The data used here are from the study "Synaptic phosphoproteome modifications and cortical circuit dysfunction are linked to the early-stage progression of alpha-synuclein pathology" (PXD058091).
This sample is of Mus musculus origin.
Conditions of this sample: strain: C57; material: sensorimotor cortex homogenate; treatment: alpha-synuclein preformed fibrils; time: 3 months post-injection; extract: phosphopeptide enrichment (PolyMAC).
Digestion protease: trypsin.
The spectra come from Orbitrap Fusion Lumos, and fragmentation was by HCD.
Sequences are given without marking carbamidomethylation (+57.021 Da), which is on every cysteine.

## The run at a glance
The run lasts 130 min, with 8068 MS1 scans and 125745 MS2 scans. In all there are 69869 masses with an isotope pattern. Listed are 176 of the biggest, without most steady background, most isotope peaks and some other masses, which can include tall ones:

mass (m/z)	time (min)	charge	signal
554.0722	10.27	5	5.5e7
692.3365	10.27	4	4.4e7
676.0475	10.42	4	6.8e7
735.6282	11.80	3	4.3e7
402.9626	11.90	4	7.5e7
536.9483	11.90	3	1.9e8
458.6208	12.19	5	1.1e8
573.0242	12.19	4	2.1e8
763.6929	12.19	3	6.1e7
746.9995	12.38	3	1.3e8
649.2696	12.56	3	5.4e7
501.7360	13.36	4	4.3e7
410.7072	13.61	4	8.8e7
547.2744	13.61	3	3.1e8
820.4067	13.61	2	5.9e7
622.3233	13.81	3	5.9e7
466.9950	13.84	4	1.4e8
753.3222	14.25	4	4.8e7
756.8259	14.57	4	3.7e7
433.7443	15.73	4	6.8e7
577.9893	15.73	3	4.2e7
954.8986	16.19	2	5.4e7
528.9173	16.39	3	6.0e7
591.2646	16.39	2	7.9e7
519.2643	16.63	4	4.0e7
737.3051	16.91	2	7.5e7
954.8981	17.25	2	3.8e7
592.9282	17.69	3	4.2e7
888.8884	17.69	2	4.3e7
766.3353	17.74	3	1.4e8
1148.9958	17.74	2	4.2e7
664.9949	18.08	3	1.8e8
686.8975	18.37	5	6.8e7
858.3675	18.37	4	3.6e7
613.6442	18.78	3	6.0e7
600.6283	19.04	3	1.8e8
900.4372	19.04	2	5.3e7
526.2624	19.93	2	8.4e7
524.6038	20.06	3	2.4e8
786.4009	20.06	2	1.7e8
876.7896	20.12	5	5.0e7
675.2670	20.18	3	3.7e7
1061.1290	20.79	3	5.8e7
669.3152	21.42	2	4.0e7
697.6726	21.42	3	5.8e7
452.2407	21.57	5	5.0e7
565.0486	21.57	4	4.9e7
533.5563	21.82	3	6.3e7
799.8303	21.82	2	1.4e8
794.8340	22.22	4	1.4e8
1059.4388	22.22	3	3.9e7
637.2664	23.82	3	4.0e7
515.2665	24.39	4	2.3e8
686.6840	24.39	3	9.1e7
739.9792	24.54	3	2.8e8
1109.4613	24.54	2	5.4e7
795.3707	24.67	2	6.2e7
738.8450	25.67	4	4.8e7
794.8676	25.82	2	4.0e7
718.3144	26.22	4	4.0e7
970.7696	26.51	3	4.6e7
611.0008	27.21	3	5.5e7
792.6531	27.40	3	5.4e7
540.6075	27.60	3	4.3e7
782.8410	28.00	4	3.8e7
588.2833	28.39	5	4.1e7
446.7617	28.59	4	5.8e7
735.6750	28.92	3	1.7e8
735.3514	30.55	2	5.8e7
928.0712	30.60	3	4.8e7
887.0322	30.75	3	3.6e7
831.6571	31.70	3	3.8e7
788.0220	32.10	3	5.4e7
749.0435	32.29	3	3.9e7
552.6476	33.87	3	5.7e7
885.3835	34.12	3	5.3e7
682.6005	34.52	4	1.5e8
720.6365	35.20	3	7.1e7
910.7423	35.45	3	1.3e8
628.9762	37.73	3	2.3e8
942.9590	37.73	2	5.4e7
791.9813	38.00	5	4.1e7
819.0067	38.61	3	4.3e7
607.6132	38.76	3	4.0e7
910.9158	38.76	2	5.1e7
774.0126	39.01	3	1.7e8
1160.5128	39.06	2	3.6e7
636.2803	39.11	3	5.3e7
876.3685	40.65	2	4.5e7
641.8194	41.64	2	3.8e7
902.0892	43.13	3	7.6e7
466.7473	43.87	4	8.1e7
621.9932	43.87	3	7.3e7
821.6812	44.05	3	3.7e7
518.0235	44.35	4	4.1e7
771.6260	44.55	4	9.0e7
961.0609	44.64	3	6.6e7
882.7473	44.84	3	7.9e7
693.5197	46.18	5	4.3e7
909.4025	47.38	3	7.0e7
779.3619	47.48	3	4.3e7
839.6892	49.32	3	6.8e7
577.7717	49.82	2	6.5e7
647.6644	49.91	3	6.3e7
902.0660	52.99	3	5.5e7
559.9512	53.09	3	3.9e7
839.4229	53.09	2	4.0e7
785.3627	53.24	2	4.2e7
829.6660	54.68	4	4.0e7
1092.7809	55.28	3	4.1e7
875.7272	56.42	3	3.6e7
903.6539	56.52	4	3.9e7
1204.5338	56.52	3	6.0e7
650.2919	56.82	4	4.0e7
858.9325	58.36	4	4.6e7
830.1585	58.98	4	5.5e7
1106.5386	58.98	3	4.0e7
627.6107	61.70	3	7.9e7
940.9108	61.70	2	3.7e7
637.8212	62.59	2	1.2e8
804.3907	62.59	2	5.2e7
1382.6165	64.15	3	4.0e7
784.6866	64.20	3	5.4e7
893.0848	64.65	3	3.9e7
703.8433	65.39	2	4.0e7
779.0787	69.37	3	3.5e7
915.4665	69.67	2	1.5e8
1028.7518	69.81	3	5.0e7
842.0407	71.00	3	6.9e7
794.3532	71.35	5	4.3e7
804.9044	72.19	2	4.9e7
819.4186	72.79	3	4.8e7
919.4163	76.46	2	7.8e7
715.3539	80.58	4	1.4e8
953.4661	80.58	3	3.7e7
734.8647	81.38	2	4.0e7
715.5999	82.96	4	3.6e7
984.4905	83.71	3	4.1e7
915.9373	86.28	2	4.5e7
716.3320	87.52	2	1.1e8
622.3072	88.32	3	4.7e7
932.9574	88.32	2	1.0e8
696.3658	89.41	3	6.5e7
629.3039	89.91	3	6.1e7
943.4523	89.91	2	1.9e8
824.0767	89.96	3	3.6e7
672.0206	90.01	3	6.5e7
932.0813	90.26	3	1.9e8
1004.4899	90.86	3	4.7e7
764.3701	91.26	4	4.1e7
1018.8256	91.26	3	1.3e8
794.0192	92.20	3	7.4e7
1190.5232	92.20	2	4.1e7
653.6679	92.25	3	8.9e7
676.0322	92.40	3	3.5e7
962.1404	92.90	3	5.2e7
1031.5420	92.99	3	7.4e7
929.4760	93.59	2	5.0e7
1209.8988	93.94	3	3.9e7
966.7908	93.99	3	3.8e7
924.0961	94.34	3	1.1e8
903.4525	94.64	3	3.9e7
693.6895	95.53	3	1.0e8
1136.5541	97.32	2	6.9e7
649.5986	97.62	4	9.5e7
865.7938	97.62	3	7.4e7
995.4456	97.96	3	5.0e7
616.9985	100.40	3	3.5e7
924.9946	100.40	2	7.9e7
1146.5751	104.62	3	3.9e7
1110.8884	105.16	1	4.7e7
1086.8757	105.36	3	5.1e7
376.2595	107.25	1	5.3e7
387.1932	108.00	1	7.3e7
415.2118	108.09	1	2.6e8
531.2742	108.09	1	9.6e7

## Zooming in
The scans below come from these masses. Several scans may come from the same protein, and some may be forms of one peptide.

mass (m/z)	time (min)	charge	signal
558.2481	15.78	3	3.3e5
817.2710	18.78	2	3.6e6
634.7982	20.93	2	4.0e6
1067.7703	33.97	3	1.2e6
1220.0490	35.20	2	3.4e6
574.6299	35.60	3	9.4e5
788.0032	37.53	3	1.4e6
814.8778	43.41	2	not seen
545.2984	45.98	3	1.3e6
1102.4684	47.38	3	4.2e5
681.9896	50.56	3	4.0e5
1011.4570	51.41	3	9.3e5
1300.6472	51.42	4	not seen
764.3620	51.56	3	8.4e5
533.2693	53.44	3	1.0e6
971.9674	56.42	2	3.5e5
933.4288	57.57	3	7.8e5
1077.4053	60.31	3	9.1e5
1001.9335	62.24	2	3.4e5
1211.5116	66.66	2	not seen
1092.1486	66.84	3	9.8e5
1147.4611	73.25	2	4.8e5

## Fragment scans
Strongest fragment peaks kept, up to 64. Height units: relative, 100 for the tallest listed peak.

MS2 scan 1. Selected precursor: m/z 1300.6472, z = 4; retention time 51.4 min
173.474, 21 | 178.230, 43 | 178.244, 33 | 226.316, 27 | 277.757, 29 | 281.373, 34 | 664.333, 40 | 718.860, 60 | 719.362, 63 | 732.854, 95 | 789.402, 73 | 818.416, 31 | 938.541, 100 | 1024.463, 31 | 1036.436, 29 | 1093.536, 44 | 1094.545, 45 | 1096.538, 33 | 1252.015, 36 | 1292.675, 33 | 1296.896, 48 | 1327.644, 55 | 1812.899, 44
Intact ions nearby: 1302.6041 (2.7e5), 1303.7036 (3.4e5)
Peptide: no confident match

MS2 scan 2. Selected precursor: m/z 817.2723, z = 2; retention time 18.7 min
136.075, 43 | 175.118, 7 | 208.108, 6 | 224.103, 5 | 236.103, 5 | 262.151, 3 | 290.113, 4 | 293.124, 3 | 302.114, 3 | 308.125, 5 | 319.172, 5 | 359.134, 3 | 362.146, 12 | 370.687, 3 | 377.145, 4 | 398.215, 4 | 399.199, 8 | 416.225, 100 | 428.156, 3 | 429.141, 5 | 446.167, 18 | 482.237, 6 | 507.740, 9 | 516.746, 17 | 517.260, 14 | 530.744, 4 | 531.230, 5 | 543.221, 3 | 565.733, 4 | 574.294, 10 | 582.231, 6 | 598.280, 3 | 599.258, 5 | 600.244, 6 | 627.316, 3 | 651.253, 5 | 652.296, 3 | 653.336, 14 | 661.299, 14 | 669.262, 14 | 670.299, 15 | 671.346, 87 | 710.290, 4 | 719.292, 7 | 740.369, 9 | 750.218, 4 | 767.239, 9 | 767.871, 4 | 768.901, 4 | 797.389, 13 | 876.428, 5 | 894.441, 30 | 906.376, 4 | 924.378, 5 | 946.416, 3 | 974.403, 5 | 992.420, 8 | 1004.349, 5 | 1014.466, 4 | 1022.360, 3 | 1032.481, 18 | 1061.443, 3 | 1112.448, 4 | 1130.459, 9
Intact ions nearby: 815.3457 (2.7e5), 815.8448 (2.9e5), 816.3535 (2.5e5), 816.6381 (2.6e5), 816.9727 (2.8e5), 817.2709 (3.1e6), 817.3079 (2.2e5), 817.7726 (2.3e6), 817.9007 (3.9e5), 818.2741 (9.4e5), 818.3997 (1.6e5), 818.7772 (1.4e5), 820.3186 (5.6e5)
Peptide: no reliable match

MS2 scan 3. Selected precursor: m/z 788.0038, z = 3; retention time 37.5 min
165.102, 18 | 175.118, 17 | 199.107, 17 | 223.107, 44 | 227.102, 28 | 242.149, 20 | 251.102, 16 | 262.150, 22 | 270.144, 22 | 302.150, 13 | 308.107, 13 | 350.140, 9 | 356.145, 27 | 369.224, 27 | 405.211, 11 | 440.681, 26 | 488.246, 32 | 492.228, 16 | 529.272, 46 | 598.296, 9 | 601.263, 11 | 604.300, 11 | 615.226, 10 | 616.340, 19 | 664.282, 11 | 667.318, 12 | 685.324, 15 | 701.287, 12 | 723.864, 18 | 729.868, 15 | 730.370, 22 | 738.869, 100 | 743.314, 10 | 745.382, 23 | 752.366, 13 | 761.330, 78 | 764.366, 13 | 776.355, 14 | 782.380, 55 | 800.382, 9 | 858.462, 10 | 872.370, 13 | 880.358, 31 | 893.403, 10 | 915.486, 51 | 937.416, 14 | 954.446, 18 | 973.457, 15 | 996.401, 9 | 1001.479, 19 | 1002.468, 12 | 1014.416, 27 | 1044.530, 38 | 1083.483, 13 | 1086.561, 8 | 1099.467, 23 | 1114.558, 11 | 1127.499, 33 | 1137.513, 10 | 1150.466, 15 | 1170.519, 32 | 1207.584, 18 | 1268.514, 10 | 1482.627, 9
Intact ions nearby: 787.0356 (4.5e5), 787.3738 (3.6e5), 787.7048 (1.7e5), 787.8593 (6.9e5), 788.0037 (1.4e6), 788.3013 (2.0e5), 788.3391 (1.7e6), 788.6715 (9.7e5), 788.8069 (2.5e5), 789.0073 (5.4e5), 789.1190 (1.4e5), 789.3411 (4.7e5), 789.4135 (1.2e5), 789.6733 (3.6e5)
Peptide: ATFAGGS(+79.97)RDGVITCQPGDSEEK
Estimated confidence: fair
Also possible: AT(+79.97)FAGGSRDGVITCQPGDSEEK, speculative
The doubt is over which residue is modified.
From: Protein furry homolog (Fry, E9Q8I9)
Fragment matches for the leading candidate: 302.150 is b3-H2O+; 492.228 is y4+; 664.282 is y6+; 730.370 is b8-H3PO4+; 743.314 is y7-H2O+; 761.330 is y7+; 872.370 is y8-NH3+; 937.416 is y18-H3PO4++; 1001.479 is b11-H3PO4+; 1099.467 is b11+; 1114.558 is b12-H3PO4+; 1150.466 is y10+

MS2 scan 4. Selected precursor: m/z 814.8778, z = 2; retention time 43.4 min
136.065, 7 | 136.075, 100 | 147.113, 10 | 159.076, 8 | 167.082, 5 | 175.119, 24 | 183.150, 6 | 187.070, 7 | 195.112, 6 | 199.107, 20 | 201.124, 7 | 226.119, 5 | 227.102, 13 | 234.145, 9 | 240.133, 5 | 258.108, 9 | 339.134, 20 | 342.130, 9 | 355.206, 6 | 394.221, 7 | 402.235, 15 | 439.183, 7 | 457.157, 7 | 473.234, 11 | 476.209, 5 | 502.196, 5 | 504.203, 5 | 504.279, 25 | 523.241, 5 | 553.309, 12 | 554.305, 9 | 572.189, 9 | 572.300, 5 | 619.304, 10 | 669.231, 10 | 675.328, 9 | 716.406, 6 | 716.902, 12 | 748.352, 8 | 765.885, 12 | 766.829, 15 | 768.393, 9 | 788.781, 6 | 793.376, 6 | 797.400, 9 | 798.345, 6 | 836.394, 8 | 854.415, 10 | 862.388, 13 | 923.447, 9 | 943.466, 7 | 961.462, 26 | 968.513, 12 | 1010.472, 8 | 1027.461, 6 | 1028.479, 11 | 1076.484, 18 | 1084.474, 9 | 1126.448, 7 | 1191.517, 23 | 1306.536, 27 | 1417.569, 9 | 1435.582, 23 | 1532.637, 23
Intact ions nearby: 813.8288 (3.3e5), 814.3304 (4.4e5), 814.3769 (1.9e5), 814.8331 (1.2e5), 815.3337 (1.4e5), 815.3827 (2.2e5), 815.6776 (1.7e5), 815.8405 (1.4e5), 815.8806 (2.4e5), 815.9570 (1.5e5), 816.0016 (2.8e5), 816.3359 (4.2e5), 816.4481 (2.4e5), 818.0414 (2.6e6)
Peptide: ADASSLTVDVTS(+79.97)PASK
Estimated confidence: fair
Also possible: ADASSLTVDVT(+79.97)SPASK, speculative; ADASSLT(+79.97)VDVTSPASK, speculative
The doubt is over which residue is modified.
From: Golgi reassembly-stacking protein 2 (Gorasp2, Q99JX3)
Fragment matches for the leading candidate: 147.113 is y1+; 159.076 is a2+; 187.070 is b2+; 234.145 is y2+; 258.108 is b3+; 402.235 is y4+; 572.300 is y6-H3PO4+; 765.885 is parent-H3PO4++; 1084.474 is y10+; 1306.536 is b13-H2O+

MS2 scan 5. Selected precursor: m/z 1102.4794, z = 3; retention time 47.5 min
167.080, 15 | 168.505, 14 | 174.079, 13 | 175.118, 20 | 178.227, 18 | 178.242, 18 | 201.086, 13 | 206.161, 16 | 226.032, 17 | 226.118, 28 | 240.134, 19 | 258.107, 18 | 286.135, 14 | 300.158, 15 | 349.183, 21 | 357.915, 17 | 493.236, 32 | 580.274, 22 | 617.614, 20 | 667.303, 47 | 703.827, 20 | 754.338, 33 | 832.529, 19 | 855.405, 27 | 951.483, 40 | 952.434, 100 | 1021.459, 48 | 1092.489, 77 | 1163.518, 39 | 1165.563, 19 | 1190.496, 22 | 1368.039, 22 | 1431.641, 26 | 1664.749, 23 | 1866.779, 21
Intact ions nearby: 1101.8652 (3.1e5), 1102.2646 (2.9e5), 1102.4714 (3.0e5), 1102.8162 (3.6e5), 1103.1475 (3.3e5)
Peptide: YGVGEAGPGVETGEAGLGGGSGGGAAAS(+79.97)PTSSSGSSSR
Estimated confidence: good
From: Histamine H3 receptor (Hrh3, P58406)
Fragment matches: 175.118 is y1+; 201.086 is internal EA; 226.118 is internal AGP; 258.107 is internal GEA; 349.183 is y3+; 493.236 is y5+; 580.274 is y6+; 667.303 is y7+; 754.338 is y8+; 952.434 is y10+; 1021.459 is y11-H3PO4+; 1092.489 is y12-H3PO4+; 1163.518 is y13-H3PO4+; 1431.641 is b16+

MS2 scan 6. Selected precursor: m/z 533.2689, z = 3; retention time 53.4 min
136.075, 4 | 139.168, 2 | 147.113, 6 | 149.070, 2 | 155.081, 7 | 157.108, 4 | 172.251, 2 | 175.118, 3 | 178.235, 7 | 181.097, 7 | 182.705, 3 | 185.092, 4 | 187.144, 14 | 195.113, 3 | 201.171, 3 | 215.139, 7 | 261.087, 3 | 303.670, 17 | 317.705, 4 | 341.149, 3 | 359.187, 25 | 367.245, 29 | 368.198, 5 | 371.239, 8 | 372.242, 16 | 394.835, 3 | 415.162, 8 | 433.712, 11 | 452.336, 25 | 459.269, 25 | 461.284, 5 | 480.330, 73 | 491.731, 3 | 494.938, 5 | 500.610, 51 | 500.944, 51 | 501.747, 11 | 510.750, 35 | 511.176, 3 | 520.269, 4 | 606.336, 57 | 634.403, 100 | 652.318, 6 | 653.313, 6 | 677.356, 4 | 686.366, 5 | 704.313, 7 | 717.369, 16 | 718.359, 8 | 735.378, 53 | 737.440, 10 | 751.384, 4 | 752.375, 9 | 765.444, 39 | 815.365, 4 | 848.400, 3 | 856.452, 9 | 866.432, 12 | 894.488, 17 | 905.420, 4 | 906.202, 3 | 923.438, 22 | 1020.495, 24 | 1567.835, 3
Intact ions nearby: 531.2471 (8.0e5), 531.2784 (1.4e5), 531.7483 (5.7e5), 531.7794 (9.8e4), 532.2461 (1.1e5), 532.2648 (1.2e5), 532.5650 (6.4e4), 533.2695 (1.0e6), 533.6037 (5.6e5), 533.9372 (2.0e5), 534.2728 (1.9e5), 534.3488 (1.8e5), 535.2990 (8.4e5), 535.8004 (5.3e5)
Peptide: RPIIPGMEFSRS(+79.97)K
Estimated confidence: good
Also possible: RPIIPGMEFS(+79.97)RSK, speculative
The doubt is over which residue is modified.
From: Sphingosine 1-phosphate receptor 1 (S1pr1, O08530)
Fragment matches for the leading candidate: 147.113 is y1+; 155.081 is internal PG; 175.118 is b3-H2O++; 303.670 is y5-H3PO4++; 317.705 is b6++; 367.245 is b3+; 415.162 is internal PGME; 433.712 is y7-H3PO4++; 452.336 is a4+; 459.269 is y4-H3PO4+; 480.330 is b4+; 500.610 is parent-H3PO4+++; 500.944 is parent-H3PO4+++ 13C; 510.750 is y9-H3PO4++; 606.336 is y5-H3PO4+; 634.403 is b6+; 677.356 is b12-H3PO4++; 704.313 is y5+; 735.378 is y6-H3PO4+; 765.444 is b7+; 894.488 is b8+; 923.438 is y8-H3PO4+; 1020.495 is y9-H3PO4+

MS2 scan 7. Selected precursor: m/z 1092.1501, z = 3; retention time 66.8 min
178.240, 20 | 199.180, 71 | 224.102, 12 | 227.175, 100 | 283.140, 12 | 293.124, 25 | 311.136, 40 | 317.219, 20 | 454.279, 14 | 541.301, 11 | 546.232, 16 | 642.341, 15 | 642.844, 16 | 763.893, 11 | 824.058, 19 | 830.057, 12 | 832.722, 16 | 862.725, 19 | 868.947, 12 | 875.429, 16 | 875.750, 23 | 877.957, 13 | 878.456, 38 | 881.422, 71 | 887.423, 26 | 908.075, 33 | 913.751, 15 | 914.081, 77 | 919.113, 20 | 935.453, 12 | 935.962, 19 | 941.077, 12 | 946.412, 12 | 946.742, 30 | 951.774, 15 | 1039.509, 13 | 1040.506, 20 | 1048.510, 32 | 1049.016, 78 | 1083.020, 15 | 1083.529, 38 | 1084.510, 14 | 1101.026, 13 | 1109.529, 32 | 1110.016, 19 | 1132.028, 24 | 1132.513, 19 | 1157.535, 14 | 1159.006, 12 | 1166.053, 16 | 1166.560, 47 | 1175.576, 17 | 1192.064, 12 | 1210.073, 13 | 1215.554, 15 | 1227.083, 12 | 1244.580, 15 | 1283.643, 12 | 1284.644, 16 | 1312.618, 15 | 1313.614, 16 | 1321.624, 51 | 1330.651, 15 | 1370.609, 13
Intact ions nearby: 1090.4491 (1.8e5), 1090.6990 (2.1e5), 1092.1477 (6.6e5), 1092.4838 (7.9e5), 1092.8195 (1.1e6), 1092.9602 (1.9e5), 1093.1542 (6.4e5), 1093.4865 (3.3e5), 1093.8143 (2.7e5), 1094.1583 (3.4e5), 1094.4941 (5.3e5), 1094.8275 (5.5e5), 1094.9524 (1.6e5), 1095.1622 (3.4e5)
Peptide: LLLPGS(+79.97)S(+79.97)PSS(+79.97)PEDEVKDREGEVTASHGLK
Estimated confidence: speculative
Also possible: LLLPGSS(+79.97)PS(+79.97)S(+79.97)PEDEVKDREGEVTASHGLK, speculative; LLLPGS(+79.97)SPS(+79.97)S(+79.97)PEDEVKDREGEVTASHGLK, speculative
The doubt is over which residue is modified.
From: Protein furry homolog (Fry, E9Q8I9)
Fragment matches for the leading candidate: 199.180 is a2+; 227.175 is b2+; 317.219 is y3+; 454.279 is y4+; 541.301 is y5+; 642.341 is y12++; 642.844 is y12++ 13C; 763.893 is y14++; 868.947 is y16-H2O++; 877.957 is y16++; 935.453 is y17++; 935.962 is y17++ 13C; 1039.509 is y19-H2O++; 1048.510 is y19++; 1049.016 is y19++ 13C; 1083.020 is y20-H3PO4++; 1132.028 is y20++; 1215.554 is y22-NH3++

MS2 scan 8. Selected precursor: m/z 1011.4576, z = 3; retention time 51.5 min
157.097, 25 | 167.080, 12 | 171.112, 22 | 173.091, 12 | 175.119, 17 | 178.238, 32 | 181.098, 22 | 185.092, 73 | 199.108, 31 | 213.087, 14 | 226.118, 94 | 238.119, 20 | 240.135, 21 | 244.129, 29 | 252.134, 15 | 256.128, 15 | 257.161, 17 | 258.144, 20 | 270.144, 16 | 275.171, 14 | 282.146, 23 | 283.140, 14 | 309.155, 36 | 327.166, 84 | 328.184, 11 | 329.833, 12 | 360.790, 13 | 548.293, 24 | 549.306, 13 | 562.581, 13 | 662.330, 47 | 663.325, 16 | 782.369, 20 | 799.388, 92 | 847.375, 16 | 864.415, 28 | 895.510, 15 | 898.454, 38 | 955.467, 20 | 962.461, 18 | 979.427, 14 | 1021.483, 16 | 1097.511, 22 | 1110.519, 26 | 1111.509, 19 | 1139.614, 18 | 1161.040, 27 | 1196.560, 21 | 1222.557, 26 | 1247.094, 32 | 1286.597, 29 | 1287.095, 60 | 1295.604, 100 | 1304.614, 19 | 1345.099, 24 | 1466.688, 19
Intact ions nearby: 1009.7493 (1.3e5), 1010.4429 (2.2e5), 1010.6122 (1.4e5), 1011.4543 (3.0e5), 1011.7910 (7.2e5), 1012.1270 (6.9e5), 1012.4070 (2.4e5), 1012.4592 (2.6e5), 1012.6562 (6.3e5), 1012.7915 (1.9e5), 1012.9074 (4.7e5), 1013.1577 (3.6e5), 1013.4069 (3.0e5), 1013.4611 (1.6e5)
Peptide: AATTPTATYNSDRDNS(+79.97)FLQVHNCIQK
Estimated confidence: tentative
Also possible: AATTPTATYNS(+79.97)DRDNSFLQVHNCIQK, tentative
The doubt is over which residue is modified.
From: Voltage-dependent calcium channel gamma-2 subunit (Cacng2, O88602)
Fragment matches for the leading candidate: 171.112 is internal TP-CO; 173.091 is internal AT; 181.098 is internal TP-H2O; 199.108 is internal TP; 226.118 is b3-H2O+; 244.129 is b3+; 252.134 is internal PTA-H2O; 257.161 is y2-H2O+; 258.144 is y2-NH3+; 270.144 is internal PTA; 275.171 is y2+; 327.166 is b4-H2O+; 548.293 is y4+; 662.330 is y5+; 782.369 is y6-NH3+; 799.388 is y6+; 898.454 is y7+; 1110.519 is y18-H3PO4++; 1139.614 is y9+; 1161.040 is y19-H3PO4++; 1196.560 is y20-H3PO4++; 1247.094 is y21-H3PO4++; 1295.604 is y22-H3PO4++

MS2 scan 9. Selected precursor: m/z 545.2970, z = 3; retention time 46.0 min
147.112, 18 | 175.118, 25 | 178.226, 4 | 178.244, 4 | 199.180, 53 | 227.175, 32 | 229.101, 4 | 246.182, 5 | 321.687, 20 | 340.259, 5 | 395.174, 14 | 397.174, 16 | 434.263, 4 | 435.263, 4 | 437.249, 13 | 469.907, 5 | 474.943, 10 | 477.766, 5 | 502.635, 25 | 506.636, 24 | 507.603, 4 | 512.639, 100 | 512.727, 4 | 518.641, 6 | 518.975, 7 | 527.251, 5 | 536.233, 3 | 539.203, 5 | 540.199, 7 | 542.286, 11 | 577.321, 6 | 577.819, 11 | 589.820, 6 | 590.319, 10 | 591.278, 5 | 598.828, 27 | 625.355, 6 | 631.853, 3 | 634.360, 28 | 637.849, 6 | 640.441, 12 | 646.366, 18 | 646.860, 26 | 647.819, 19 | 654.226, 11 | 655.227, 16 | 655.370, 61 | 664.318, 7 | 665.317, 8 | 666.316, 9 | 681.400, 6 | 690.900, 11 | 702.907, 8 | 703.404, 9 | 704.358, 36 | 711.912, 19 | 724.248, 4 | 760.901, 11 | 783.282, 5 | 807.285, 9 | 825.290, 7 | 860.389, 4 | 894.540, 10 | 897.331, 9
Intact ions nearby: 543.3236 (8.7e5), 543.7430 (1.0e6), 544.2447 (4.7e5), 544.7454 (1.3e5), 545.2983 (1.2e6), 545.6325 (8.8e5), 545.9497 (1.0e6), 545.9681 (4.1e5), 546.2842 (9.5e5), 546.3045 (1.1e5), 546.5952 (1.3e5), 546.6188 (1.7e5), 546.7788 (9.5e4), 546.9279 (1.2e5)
Peptide: LLLLERSS(+79.97)PVRDR
Estimated confidence: fair
Also possible: LLLLERS(+79.97)SPVRDR, speculative
The doubt is over which residue is modified.
From: RNA-binding protein 15 (Rbm15, Q0VBL3)
Fragment matches for the leading candidate: 175.118 is y1+; 199.180 is a2+; 227.175 is b2+; 321.687 is y5++; 340.259 is b3+; 469.907 is y11+++; 477.766 is y8-H3PO4++; 507.603 is y12+++; 512.639 is parent-H3PO4+++; 542.286 is y9-H3PO4++; 591.278 is y9++; 598.828 is y10-H3PO4++; 647.819 is y10++; 655.370 is y11-H3PO4++; 681.400 is b12-H3PO4++; 704.358 is y11++; 711.912 is y12-H3PO4++; 760.901 is y12++; 894.540 is b8-H3PO4+

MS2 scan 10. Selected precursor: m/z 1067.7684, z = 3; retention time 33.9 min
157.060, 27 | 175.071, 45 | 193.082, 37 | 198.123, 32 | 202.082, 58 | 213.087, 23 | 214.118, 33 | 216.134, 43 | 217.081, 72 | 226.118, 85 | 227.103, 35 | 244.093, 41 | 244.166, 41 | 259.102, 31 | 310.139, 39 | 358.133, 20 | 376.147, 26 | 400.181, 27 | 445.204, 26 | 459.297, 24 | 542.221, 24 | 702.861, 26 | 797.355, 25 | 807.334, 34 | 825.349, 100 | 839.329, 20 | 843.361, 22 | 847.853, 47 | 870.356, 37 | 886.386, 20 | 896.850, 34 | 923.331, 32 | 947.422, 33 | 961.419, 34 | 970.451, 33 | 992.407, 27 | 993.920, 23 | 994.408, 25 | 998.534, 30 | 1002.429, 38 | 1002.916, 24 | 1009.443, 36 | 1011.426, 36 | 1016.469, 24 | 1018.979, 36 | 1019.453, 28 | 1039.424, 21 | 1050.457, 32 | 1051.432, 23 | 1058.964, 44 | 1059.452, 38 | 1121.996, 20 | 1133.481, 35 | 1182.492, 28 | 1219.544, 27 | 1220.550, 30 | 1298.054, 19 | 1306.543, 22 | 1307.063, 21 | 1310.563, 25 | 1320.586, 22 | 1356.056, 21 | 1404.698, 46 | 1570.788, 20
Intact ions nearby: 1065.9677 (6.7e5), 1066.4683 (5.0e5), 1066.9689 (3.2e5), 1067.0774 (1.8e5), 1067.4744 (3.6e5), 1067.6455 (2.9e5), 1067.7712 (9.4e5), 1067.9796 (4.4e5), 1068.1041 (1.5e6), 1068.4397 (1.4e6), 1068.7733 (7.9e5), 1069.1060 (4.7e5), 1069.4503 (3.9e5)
Peptide: SKS(+79.97)DNSSHPQKDDGDNPETIMSSGNVNSSS
Estimated confidence: speculative
Also possible: SKSDNS(+79.97)SHPQKDDGDNPETIMSSGNVNSSS, speculative; SKSDNSS(+79.97)HPQKDDGDNPETIMSSGNVNSSS, speculative; S(+79.97)KSDNSSHPQKDDGDNPETIMSSGNVNSSS, speculative
The doubt is over which residue is modified.
From: Sphingosine 1-phosphate receptor 1 (S1pr1, O08530)
Fragment matches for the leading candidate: 175.071 is y2-H2O+; 193.082 is y2+; 198.123 is b2-H2O+; 216.134 is b2+; 376.147 is y4-H2O+; 400.181 is b4-H3PO4+; 825.349 is b8-H3PO4+; 847.853 is b16-H3PO4++; 896.850 is b16++; 923.331 is b8+; 1011.426 is b19-H3PO4++; 1050.457 is b10-H3PO4+; 1051.432 is b19-H2O++; 1133.481 is b21-H3PO4++; 1182.492 is b21++; 1220.550 is b23-H3PO4++

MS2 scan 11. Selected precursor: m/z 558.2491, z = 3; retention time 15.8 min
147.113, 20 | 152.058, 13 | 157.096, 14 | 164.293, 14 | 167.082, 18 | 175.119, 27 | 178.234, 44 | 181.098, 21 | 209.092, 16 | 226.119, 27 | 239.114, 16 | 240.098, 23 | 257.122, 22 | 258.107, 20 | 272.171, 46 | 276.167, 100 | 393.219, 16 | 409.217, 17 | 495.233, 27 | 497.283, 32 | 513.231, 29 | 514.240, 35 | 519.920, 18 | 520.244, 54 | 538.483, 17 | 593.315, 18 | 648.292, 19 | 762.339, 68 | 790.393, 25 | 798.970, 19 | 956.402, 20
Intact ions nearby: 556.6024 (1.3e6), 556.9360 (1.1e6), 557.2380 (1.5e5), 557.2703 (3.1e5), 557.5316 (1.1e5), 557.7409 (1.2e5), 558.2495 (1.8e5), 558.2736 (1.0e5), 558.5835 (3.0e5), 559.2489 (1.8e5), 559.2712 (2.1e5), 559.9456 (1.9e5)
Peptide: YKQLS(+79.97)PNGGQEDTR
Estimated confidence: good
From: C-Jun-amino-terminal kinase-interacting protein 3 (Mapk8ip3, Q9ESN9)
Fragment matches: 175.119 is y1+; 276.167 is y2+; 513.231 is b9++; 520.244 is y4+; 648.292 is y5+; 762.339 is y7+; 956.402 is y9-NH3+

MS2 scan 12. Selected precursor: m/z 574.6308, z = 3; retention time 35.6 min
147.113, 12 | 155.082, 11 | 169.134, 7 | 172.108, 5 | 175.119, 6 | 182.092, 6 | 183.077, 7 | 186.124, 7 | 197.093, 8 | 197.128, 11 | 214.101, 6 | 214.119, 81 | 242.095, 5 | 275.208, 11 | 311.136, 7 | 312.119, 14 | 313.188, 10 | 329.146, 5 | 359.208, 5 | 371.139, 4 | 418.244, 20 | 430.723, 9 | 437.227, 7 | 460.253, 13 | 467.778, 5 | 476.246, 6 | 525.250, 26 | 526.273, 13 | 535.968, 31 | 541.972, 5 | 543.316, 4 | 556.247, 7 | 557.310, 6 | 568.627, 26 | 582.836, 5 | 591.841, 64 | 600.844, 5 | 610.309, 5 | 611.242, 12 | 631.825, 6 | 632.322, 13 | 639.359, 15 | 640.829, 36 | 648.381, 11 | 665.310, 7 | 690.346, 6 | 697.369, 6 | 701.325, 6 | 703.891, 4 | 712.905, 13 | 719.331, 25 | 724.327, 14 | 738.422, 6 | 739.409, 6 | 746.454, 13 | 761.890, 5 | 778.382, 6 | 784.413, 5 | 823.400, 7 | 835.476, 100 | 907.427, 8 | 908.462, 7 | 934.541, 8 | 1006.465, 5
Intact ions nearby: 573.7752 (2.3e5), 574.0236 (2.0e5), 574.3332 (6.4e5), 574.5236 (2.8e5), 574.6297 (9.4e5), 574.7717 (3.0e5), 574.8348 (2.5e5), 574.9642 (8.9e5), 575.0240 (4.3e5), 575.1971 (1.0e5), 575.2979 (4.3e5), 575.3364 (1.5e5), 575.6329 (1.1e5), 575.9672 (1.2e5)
Peptide: QAELPNRS(+79.97)PGFGIKK
Estimated confidence: firm
From: Pre-mRNA-processing factor 40 homolog B (Prpf40b, Q80W14)
Fragment matches: 147.113 is y1+; 172.108 is a2+; 182.092 is b2-H2O+; 183.077 is b2-NH3+; 275.208 is y2+; 311.136 is b3-H2O+; 312.119 is b3-NH3+; 329.146 is b3+; 526.273 is y9-H2O++; 541.972 is parent-H3PO4+++; 543.316 is y10-H3PO4++; 568.627 is parent-H2O+++; 591.841 is y11-H3PO4++; 631.825 is y11-H2O++; 632.322 is y11-NH3++; 640.829 is y11++; 648.381 is y12-H3PO4++; 697.369 is y12++; 712.905 is y13-H3PO4++; 746.454 is y7+; 761.890 is y13++
Likely interfering peptide: VNVPVIGGHAGK [z=2] - 214.119 is b2+; 313.188 is b3+; 639.359 is y7+; 738.422 is y8+; 835.476 is y9+; 934.541 is y10+

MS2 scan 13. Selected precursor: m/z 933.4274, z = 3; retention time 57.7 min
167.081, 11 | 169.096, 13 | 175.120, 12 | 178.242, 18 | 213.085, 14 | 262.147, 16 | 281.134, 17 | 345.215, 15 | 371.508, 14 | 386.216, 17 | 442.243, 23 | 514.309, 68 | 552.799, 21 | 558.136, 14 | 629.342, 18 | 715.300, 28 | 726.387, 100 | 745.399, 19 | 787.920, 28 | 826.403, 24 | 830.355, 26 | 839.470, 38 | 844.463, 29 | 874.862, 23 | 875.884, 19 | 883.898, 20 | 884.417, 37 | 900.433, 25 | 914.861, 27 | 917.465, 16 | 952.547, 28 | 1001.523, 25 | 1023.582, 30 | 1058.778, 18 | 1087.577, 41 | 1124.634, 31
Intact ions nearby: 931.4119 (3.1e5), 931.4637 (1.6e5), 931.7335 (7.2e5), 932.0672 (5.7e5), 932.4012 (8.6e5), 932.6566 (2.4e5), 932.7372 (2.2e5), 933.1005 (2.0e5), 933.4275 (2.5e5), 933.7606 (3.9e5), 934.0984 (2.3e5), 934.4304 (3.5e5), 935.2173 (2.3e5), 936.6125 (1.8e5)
Peptide: LGCLS(+79.97)HKSDSCSDFTAILPDKPNR
Estimated confidence: speculative
Also possible: LGCLSHKS(+79.97)DSCSDFTAILPDKPNR, speculative; LGCLSHKSDSCS(+79.97)DFTAILPDKPNR, speculative; LGCLSHKSDS(+79.97)CSDFTAILPDKPNR, speculative
The doubt is over which residue is modified.
From: Regulator of G-protein signaling 8 (Rgs8, Q8BXT1)
Fragment matches for the leading candidate: 175.120 is y1+; 213.085 is internal PD; 386.216 is y3+; 514.309 is y4+; 629.342 is y5+; 715.300 is b13-H3PO4++; 726.387 is y6+; 839.470 is y7+; 874.862 is b16-H3PO4++; 914.861 is b16-H2O++; 952.547 is y8+; 1023.582 is y9+; 1124.634 is y10+

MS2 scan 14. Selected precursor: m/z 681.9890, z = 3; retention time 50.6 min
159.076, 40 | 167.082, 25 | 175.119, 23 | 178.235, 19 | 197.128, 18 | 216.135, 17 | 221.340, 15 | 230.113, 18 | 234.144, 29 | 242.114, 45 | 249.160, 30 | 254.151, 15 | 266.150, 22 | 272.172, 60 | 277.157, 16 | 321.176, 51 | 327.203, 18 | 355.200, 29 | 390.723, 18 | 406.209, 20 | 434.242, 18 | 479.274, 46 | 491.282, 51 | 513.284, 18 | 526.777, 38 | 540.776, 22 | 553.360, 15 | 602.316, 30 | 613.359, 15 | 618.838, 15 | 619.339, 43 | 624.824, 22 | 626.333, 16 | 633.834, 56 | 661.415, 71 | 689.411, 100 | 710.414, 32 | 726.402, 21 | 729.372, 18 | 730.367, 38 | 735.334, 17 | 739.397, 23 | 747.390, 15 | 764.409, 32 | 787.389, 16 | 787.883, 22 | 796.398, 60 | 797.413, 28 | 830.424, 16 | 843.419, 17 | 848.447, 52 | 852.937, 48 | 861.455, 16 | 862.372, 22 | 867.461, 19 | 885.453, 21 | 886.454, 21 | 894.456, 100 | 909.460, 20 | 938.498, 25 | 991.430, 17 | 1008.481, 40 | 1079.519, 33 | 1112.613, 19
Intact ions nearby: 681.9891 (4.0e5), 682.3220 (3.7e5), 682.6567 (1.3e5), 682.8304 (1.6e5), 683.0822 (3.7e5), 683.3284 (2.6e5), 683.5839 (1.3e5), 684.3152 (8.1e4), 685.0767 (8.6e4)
Peptide: SAT(+79.97)LDRIQACTQQGLSSK
Estimated confidence: good
From: Protein furry homolog (Fry, E9Q8I9)
Fragment matches: 159.076 is b2+; 216.135 is y2-H2O+; 230.113 is internal TQ; 234.144 is y2+; 242.114 is b3-H3PO4+; 321.176 is y3+; 355.200 is b4-H3PO4+; 434.242 is b8-H3PO4++; 491.282 is y5+; 602.316 is y6-NH3+; 619.339 is y6+; 730.367 is y7-NH3+; 787.389 is y14-H2O++; 787.883 is y14-NH3++; 796.398 is y14++; 848.447 is y8+; 852.937 is y15++; 867.461 is b8-H3PO4+; 894.456 is y16-H3PO4++; 938.498 is b9-H3PO4+; 1008.481 is y9+; 1079.519 is y10+

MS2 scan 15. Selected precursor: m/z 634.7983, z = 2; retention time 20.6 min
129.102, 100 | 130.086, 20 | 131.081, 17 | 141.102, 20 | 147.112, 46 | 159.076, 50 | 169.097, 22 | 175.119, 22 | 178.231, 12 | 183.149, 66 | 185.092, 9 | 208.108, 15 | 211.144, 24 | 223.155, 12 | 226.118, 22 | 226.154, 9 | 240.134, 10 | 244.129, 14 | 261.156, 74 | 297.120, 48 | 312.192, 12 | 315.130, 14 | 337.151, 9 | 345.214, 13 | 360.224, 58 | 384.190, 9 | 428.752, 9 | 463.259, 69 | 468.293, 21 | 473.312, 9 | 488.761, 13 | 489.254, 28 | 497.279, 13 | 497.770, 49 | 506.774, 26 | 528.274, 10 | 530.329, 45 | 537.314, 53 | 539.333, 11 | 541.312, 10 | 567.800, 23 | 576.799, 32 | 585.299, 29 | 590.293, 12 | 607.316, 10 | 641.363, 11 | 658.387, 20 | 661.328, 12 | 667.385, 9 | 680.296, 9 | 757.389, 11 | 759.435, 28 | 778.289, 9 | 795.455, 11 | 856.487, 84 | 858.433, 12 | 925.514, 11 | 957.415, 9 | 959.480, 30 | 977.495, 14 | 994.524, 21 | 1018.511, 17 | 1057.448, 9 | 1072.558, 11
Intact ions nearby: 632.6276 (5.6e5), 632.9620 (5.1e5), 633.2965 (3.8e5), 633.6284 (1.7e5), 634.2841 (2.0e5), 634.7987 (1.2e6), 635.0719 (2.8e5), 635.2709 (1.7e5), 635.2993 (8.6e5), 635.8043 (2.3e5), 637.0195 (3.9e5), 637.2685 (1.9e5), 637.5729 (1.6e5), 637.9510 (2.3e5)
Peptide: TGSS(+79.97)PTQGIVNK
Estimated confidence: good
From: C-Jun-amino-terminal kinase-interacting protein 3 (Mapk8ip3, Q9ESN9)
Fragment matches: 129.102 is y1-H2O+; 130.086 is y1-NH3+; 131.081 is a2+; 147.112 is y1+; 159.076 is b2+; 244.129 is y2-NH3+; 261.156 is y2+; 315.130 is b4-H3PO4+; 360.224 is y3+; 384.190 is internal PTQG; 428.752 is y8++; 463.259 is y9-H3PO4++; 473.312 is y4+; 506.774 is y10-H3PO4++; 530.329 is y5+; 641.363 is y6-NH3+; 658.387 is y6+; 759.435 is y7+; 856.487 is y8+; 925.514 is y9-H3PO4+

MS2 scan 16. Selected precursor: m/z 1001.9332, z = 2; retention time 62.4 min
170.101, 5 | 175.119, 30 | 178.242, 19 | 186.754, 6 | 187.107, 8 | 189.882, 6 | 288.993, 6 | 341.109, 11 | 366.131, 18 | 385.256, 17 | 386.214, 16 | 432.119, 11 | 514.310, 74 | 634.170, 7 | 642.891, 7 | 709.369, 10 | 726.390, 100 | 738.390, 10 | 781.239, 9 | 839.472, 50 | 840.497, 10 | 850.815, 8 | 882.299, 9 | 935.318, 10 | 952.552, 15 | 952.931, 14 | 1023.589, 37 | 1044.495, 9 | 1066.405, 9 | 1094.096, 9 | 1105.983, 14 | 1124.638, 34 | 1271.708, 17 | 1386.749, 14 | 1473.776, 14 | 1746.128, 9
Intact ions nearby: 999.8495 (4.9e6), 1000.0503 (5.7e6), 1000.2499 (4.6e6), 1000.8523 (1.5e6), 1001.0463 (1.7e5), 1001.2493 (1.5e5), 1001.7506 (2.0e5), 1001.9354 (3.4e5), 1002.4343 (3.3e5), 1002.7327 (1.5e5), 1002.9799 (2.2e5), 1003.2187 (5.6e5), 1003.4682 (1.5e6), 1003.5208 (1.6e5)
Peptide: S(+79.97)DSCSDFTAILPDKPNR
Estimated confidence: fair
Also possible: SDS(+79.97)CSDFTAILPDKPNR, speculative; SDSCS(+79.97)DFTAILPDKPNR, speculative
The doubt is over which residue is modified.
From: Regulator of G-protein signaling 8 (Rgs8, Q8BXT1)
Fragment matches for the leading candidate: 175.119 is y1+; 386.214 is y3+; 432.119 is b4-H3PO4+; 514.310 is y4+; 634.170 is b6-H3PO4+; 709.369 is y6-NH3+; 726.390 is y6+; 781.239 is b7-H3PO4+; 839.472 is y7+; 882.299 is b8-H3PO4+; 952.552 is y8+; 952.931 is parent-H3PO4++; 1023.589 is y9+; 1066.405 is b10-H3PO4+; 1124.638 is y10+; 1271.708 is y11+; 1386.749 is y12+; 1473.776 is y13+

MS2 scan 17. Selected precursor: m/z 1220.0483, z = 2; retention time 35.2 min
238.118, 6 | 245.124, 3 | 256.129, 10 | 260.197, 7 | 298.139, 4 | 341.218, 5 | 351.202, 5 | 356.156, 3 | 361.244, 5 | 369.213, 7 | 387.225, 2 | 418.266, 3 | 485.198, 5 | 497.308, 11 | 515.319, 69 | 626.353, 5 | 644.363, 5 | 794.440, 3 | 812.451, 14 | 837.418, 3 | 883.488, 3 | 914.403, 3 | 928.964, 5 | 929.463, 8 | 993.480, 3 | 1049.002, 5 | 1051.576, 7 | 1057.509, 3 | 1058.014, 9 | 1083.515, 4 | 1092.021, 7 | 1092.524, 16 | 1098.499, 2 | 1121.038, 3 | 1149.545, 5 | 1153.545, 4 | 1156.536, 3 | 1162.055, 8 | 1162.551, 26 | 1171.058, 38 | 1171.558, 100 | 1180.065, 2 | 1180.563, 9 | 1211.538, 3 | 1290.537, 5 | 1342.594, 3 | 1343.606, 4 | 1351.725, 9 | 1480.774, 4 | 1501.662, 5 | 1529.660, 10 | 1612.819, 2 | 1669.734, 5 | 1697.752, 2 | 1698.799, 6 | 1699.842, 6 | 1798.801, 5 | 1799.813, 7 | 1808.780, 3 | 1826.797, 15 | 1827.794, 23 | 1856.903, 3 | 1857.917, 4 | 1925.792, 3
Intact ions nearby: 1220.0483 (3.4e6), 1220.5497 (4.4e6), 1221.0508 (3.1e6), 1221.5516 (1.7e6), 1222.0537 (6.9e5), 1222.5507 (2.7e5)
Peptide: TGS(+79.97)QEGTSMEGSRPAAPAEPGTLK
Estimated confidence: fair
Also possible: T(+79.97)GSQEGTSMEGSRPAAPAEPGTLK, speculative
The doubt is over which residue is modified.
From: Protein HID1 (Hid1, Q8R1F6)
Fragment matches for the leading candidate: 238.118 is internal PGT-H2O; 256.129 is internal PGT; 260.197 is y2+; 298.139 is internal PAE; 356.156 is b4-H3PO4+; 361.244 is y3+; 369.213 is internal PGTL; 418.266 is y4+; 485.198 is b5-H3PO4+; 497.308 is y5-H2O+; 515.319 is y5+; 626.353 is y6-H2O+; 644.363 is y6+; 794.440 is y8-H2O+; 812.451 is y8+; 883.488 is y9+; 928.964 is y19++; 929.463 is y19++ 13C; 993.480 is y20++; 1049.002 is y21-NH3++; 1051.576 is y11+; 1057.509 is y21++; 1092.021 is y22-H3PO4++; 1092.524 is y22-H3PO4++ 13C; 1171.058 is parent-H3PO4++; 1171.558 is parent-H3PO4++ 13C; 1211.538 is parent-NH3++; 1290.537 is b13-H3PO4+; 1351.725 is y14+; 1480.774 is y15+; 1529.660 is b16-H3PO4+; 1697.752 is b18-H3PO4+; 1826.797 is b19-H3PO4+; 1827.794 is b19-H3PO4+ 13C; 1856.903 is y19+; 1857.917 is y19+ 13C

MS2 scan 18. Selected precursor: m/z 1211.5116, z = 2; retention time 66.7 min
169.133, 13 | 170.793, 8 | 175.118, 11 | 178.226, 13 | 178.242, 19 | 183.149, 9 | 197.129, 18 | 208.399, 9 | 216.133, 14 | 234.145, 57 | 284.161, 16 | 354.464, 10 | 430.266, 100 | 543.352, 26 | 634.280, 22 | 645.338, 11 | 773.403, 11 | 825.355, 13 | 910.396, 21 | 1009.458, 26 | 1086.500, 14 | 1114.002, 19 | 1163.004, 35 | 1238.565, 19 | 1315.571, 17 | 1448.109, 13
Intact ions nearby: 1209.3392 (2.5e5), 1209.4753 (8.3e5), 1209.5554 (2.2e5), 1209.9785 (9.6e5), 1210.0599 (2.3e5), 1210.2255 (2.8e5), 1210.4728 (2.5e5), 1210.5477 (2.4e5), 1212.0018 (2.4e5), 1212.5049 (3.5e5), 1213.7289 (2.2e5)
Peptide: KGGEFDEFVNDDT(+79.97)DDDLPVSK
Estimated confidence: good
From: RNA polymerase-associated protein CTR9 homolog (Ctr9, Q62018)
Fragment matches: 169.133 is internal PV-CO; 197.129 is internal PV; 216.133 is y2-H2O+; 234.145 is y2+; 284.161 is internal PVS; 430.266 is y4+; 543.352 is y5+; 634.280 is b6+; 773.403 is y7+; 910.396 is b8+; 1009.458 is b9+; 1086.500 is y10-H3PO4+; 1315.571 is y12-H3PO4+

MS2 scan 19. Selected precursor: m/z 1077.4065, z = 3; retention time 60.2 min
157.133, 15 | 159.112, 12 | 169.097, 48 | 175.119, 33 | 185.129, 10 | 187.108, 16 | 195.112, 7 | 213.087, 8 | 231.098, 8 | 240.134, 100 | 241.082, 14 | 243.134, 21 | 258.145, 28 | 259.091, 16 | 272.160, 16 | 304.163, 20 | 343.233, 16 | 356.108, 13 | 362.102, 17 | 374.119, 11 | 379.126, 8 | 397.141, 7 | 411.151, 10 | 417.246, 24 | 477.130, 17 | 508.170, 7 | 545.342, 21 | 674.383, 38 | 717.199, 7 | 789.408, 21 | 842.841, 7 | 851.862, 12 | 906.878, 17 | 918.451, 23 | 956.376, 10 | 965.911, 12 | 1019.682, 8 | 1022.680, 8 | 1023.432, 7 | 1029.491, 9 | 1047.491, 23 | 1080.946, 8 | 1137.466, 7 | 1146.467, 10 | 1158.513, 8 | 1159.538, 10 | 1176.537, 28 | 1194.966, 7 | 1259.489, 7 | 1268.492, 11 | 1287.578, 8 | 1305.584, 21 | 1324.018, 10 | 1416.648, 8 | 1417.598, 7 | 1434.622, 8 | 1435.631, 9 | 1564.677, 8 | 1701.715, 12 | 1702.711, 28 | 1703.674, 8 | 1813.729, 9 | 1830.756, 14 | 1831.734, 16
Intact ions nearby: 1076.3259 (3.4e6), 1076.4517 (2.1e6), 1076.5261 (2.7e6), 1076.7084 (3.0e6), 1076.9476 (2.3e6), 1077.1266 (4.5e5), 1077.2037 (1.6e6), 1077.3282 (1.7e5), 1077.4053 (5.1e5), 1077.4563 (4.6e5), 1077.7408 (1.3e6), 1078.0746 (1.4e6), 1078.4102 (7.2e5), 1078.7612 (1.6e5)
Peptide: VSALEEDMDDVES(+79.97)S(+79.97)EEEEEEDEKLER
Estimated confidence: firm
From: Pre-mRNA-splicing factor 38A (Prpf38a, Q4FK66)
Fragment matches: 157.133 is internal AL-CO; 159.112 is a2+; 169.097 is b2-H2O+; 175.119 is y1+; 185.129 is internal AL; 187.108 is b2+; 231.098 is internal EE-CO; 240.134 is b3-H2O+; 241.082 is internal EE-H2O; 243.134 is internal LE; 258.145 is b3+; 259.091 is internal EE; 272.160 is internal SAL; 304.163 is y2+; 356.108 is internal EED-H2O; 362.102 is internal DMD; 374.119 is internal EED; 417.246 is y3+; 477.130 is internal DMDD; 545.342 is y4+; 674.383 is y5+; 789.408 is y6+; 918.451 is y7+; 1029.491 is y8-H2O+; 1047.491 is y8+; 1176.537 is y9+; 1287.578 is y10-H2O+; 1305.584 is y10+; 1417.598 is y11-NH3+; 1434.622 is y11+; 1435.631 is y11+ 13C

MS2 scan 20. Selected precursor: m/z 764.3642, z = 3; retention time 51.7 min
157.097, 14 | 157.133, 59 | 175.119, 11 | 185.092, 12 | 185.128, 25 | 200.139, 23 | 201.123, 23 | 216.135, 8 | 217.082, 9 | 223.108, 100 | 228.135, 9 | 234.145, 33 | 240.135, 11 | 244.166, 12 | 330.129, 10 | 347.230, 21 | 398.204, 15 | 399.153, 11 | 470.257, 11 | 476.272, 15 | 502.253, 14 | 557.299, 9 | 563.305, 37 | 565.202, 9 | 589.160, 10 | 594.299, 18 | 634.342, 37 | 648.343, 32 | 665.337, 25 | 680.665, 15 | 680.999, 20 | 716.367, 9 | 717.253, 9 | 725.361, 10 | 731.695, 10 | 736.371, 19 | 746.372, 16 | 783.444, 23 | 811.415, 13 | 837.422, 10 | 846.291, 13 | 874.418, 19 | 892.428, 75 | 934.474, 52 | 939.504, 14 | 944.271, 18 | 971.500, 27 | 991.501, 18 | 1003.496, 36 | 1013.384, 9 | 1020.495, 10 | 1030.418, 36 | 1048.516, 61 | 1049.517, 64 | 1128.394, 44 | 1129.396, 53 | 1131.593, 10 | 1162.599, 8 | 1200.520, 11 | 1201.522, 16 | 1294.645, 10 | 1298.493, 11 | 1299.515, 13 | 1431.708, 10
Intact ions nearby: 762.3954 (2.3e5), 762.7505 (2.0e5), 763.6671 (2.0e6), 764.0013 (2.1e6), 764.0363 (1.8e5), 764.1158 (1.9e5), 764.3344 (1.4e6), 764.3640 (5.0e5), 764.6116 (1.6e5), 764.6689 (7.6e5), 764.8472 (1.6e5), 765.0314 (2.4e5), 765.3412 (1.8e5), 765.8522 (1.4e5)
Peptide: SYPSVNIHYKS(+79.97)PTAAGFSQR isolated at M+1
Estimated confidence: firm
From: C-Jun-amino-terminal kinase-interacting protein 3 (Mapk8ip3, Q9ESN9)
Fragment matches: 175.119 is y1+; 223.108 is a2+; 398.204 is internal PSVN; 502.253 is y10-H3PO4++; 594.299 is y5+; 648.343 is internal PSVNIH; 665.337 is y6+; 680.665 is y18+++; 680.999 is y18+++ 13C; 716.367 is y13-H3PO4++; 736.371 is y7+; 837.422 is y8+; 934.474 is y9+; 971.500 is y18-H3PO4++; 1003.496 is y10-H3PO4+; 1020.495 is y18++; 1131.593 is y11-H3PO4+; 1294.645 is y12-H3PO4+; 1431.708 is y13-H3PO4+

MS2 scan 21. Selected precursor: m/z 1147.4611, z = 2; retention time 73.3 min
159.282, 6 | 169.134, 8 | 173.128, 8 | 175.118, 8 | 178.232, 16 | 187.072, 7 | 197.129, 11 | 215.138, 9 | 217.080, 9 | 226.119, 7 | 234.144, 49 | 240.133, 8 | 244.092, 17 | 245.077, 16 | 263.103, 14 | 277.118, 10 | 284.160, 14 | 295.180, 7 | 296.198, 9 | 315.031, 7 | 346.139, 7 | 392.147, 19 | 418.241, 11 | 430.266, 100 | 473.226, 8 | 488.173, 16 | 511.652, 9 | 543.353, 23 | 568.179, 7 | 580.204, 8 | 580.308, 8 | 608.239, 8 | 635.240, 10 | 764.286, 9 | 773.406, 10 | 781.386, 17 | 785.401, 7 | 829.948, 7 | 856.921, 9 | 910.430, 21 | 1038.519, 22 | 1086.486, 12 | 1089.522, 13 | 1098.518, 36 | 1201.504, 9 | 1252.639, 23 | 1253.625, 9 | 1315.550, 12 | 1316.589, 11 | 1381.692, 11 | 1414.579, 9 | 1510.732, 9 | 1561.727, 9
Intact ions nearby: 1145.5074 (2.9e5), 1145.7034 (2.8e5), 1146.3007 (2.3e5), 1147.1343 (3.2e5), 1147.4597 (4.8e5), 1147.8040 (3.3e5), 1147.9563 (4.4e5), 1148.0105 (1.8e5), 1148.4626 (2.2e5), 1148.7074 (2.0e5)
Against scan 18, the neutral mass is about 128.10 Da lighter. Recurring here: that scan's y2+, y4+, y5+ and y7+.
Peptide: GGEFDEFVNDDT(+79.97)DDDLPVSK
Estimated confidence: good
From: RNA polymerase-associated protein CTR9 homolog (Ctr9, Q62018)
Fragment matches: 234.144 is y2+; 244.092 is b3+; 284.160 is internal PVS; 392.147 is internal EFD; 430.266 is y4+; 488.173 is b5-H2O+; 543.353 is y5+; 635.240 is b6+; 764.286 is b7-H2O+; 773.406 is y7+; 1086.486 is y10-H3PO4+; 1201.504 is y11-H3PO4+; 1315.550 is y12-H3PO4+; 1561.727 is y14-H3PO4+

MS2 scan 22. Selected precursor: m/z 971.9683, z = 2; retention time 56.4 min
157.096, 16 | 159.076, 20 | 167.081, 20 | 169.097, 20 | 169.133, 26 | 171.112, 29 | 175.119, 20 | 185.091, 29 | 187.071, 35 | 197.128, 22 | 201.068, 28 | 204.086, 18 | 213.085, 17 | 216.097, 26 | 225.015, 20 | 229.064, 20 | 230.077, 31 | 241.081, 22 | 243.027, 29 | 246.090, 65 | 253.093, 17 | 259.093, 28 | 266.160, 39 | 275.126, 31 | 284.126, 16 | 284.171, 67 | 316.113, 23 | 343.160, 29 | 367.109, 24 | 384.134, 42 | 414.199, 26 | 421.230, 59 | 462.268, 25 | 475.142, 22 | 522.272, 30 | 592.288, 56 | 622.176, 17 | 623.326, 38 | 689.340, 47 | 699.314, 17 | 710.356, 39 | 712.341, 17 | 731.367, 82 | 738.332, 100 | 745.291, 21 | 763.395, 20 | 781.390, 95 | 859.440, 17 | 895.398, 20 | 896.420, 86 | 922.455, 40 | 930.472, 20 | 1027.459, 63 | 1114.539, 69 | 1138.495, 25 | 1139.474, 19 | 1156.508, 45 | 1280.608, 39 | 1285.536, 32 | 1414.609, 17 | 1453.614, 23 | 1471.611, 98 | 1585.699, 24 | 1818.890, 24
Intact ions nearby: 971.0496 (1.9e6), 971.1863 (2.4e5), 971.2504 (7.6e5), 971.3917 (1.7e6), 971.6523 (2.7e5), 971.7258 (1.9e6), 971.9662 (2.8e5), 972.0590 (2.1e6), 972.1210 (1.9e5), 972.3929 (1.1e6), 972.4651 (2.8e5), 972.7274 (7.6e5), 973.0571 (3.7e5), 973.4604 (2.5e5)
Peptide: VALPSPPS(+79.97)PSAQPGDSSLR
Estimated confidence: firm
From: VPS10 domain-containing receptor SorCS1 (Sorcs1, Q9JLC4)
Fragment matches: 171.112 is b2+; 175.119 is y1+; 462.268 is y4+; 592.288 is y12-H3PO4++; 689.340 is y14-H3PO4++; 731.367 is y7+; 738.332 is y14++; 781.390 is y16-H3PO4++; 859.440 is y8+; 930.472 is y9+; 1114.539 is y11+; 1280.608 is y13-H3PO4+

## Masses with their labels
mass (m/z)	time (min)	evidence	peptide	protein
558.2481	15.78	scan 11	YKQLS(+79.97)PNGGQEDTR	Mapk8ip3
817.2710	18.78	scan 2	unknown	-
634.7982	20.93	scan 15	TGSS(+79.97)PTQGIVNK	Mapk8ip3
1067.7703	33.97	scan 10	SKS(+79.97)DNSSHPQKDDGDNPETIMSSGNVNSSS (site uncertain)	S1pr1
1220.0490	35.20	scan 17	TGS(+79.97)QEGTSMEGSRPAAPAEPGTLK (site uncertain)	Hid1
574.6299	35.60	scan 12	QAELPNRS(+79.97)PGFGIKK	Prpf40b
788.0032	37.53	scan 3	ATFAGGS(+79.97)RDGVITCQPGDSEEK (site uncertain)	Fry
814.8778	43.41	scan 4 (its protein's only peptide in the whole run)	ADASSLTVDVTS(+79.97)PASK (site uncertain)	Gorasp2 (rests on one peptide)
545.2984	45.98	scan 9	LLLLERSS(+79.97)PVRDR (site uncertain)	Rbm15
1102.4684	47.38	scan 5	YGVGEAGPGVETGEAGLGGGSGGGAAAS(+79.97)PTSSSGSSSR	Hrh3
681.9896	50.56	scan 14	SAT(+79.97)LDRIQACTQQGLSSK	Fry
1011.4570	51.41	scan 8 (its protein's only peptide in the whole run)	AATTPTATYNSDRDNS(+79.97)FLQVHNCIQK (site uncertain)	Cacng2 (rests on one peptide)
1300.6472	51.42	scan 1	unknown	-
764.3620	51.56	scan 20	SYPSVNIHYKS(+79.97)PTAAGFSQR isolated at M+1	Mapk8ip3
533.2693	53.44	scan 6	RPIIPGMEFSRS(+79.97)K (site uncertain)	S1pr1
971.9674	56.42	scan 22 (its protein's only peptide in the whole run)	VALPSPPS(+79.97)PSAQPGDSSLR	Sorcs1 (rests on one peptide)
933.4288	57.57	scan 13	LGCLS(+79.97)HKSDSCSDFTAILPDKPNR (site uncertain)	Rgs8
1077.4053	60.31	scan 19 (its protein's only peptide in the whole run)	VSALEEDMDDVES(+79.97)S(+79.97)EEEEEEDEKLER	Prpf38a (rests on one peptide)
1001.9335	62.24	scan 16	S(+79.97)DSCSDFTAILPDKPNR (site uncertain)	Rgs8
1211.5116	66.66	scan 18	KGGEFDEFVNDDT(+79.97)DDDLPVSK	Ctr9
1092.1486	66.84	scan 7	LLLPGS(+79.97)S(+79.97)PSS(+79.97)PEDEVKDREGEVTASHGLK (site uncertain)	Fry
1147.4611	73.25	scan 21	GGEFDEFVNDDT(+79.97)DDDLPVSK	Ctr9

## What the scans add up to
- Scans 3, 7 and 14: 3 peptides of Protein furry homolog (Fry, E9Q8I9). These scans cover residues 1374-1402, 2008-2025 and 2809-2830 of its 3020 residues.
- Scans 6 and 10: 2 peptides of Sphingosine 1-phosphate receptor 1 (S1pr1, O08530). These scans cover residues 342-382 of its 382 residues.
- Scans 11, 15 and 20: 3 peptides of C-Jun-amino-terminal kinase-interacting protein 3 (Mapk8ip3, Q9ESN9). These scans cover residues 363-374, 593-612 and 673-686 of its 1337 residues.
- Scans 13 and 16: 2 peptides of Regulator of G-protein signaling 8 (Rgs8, Q8BXT1). These scans cover residues 17-40 of its 180 residues.
- Scans 18 and 21: 2 peptides of RNA polymerase-associated protein CTR9 homolog (Ctr9, Q62018). These scans cover residues 913-933 of its 1173 residues.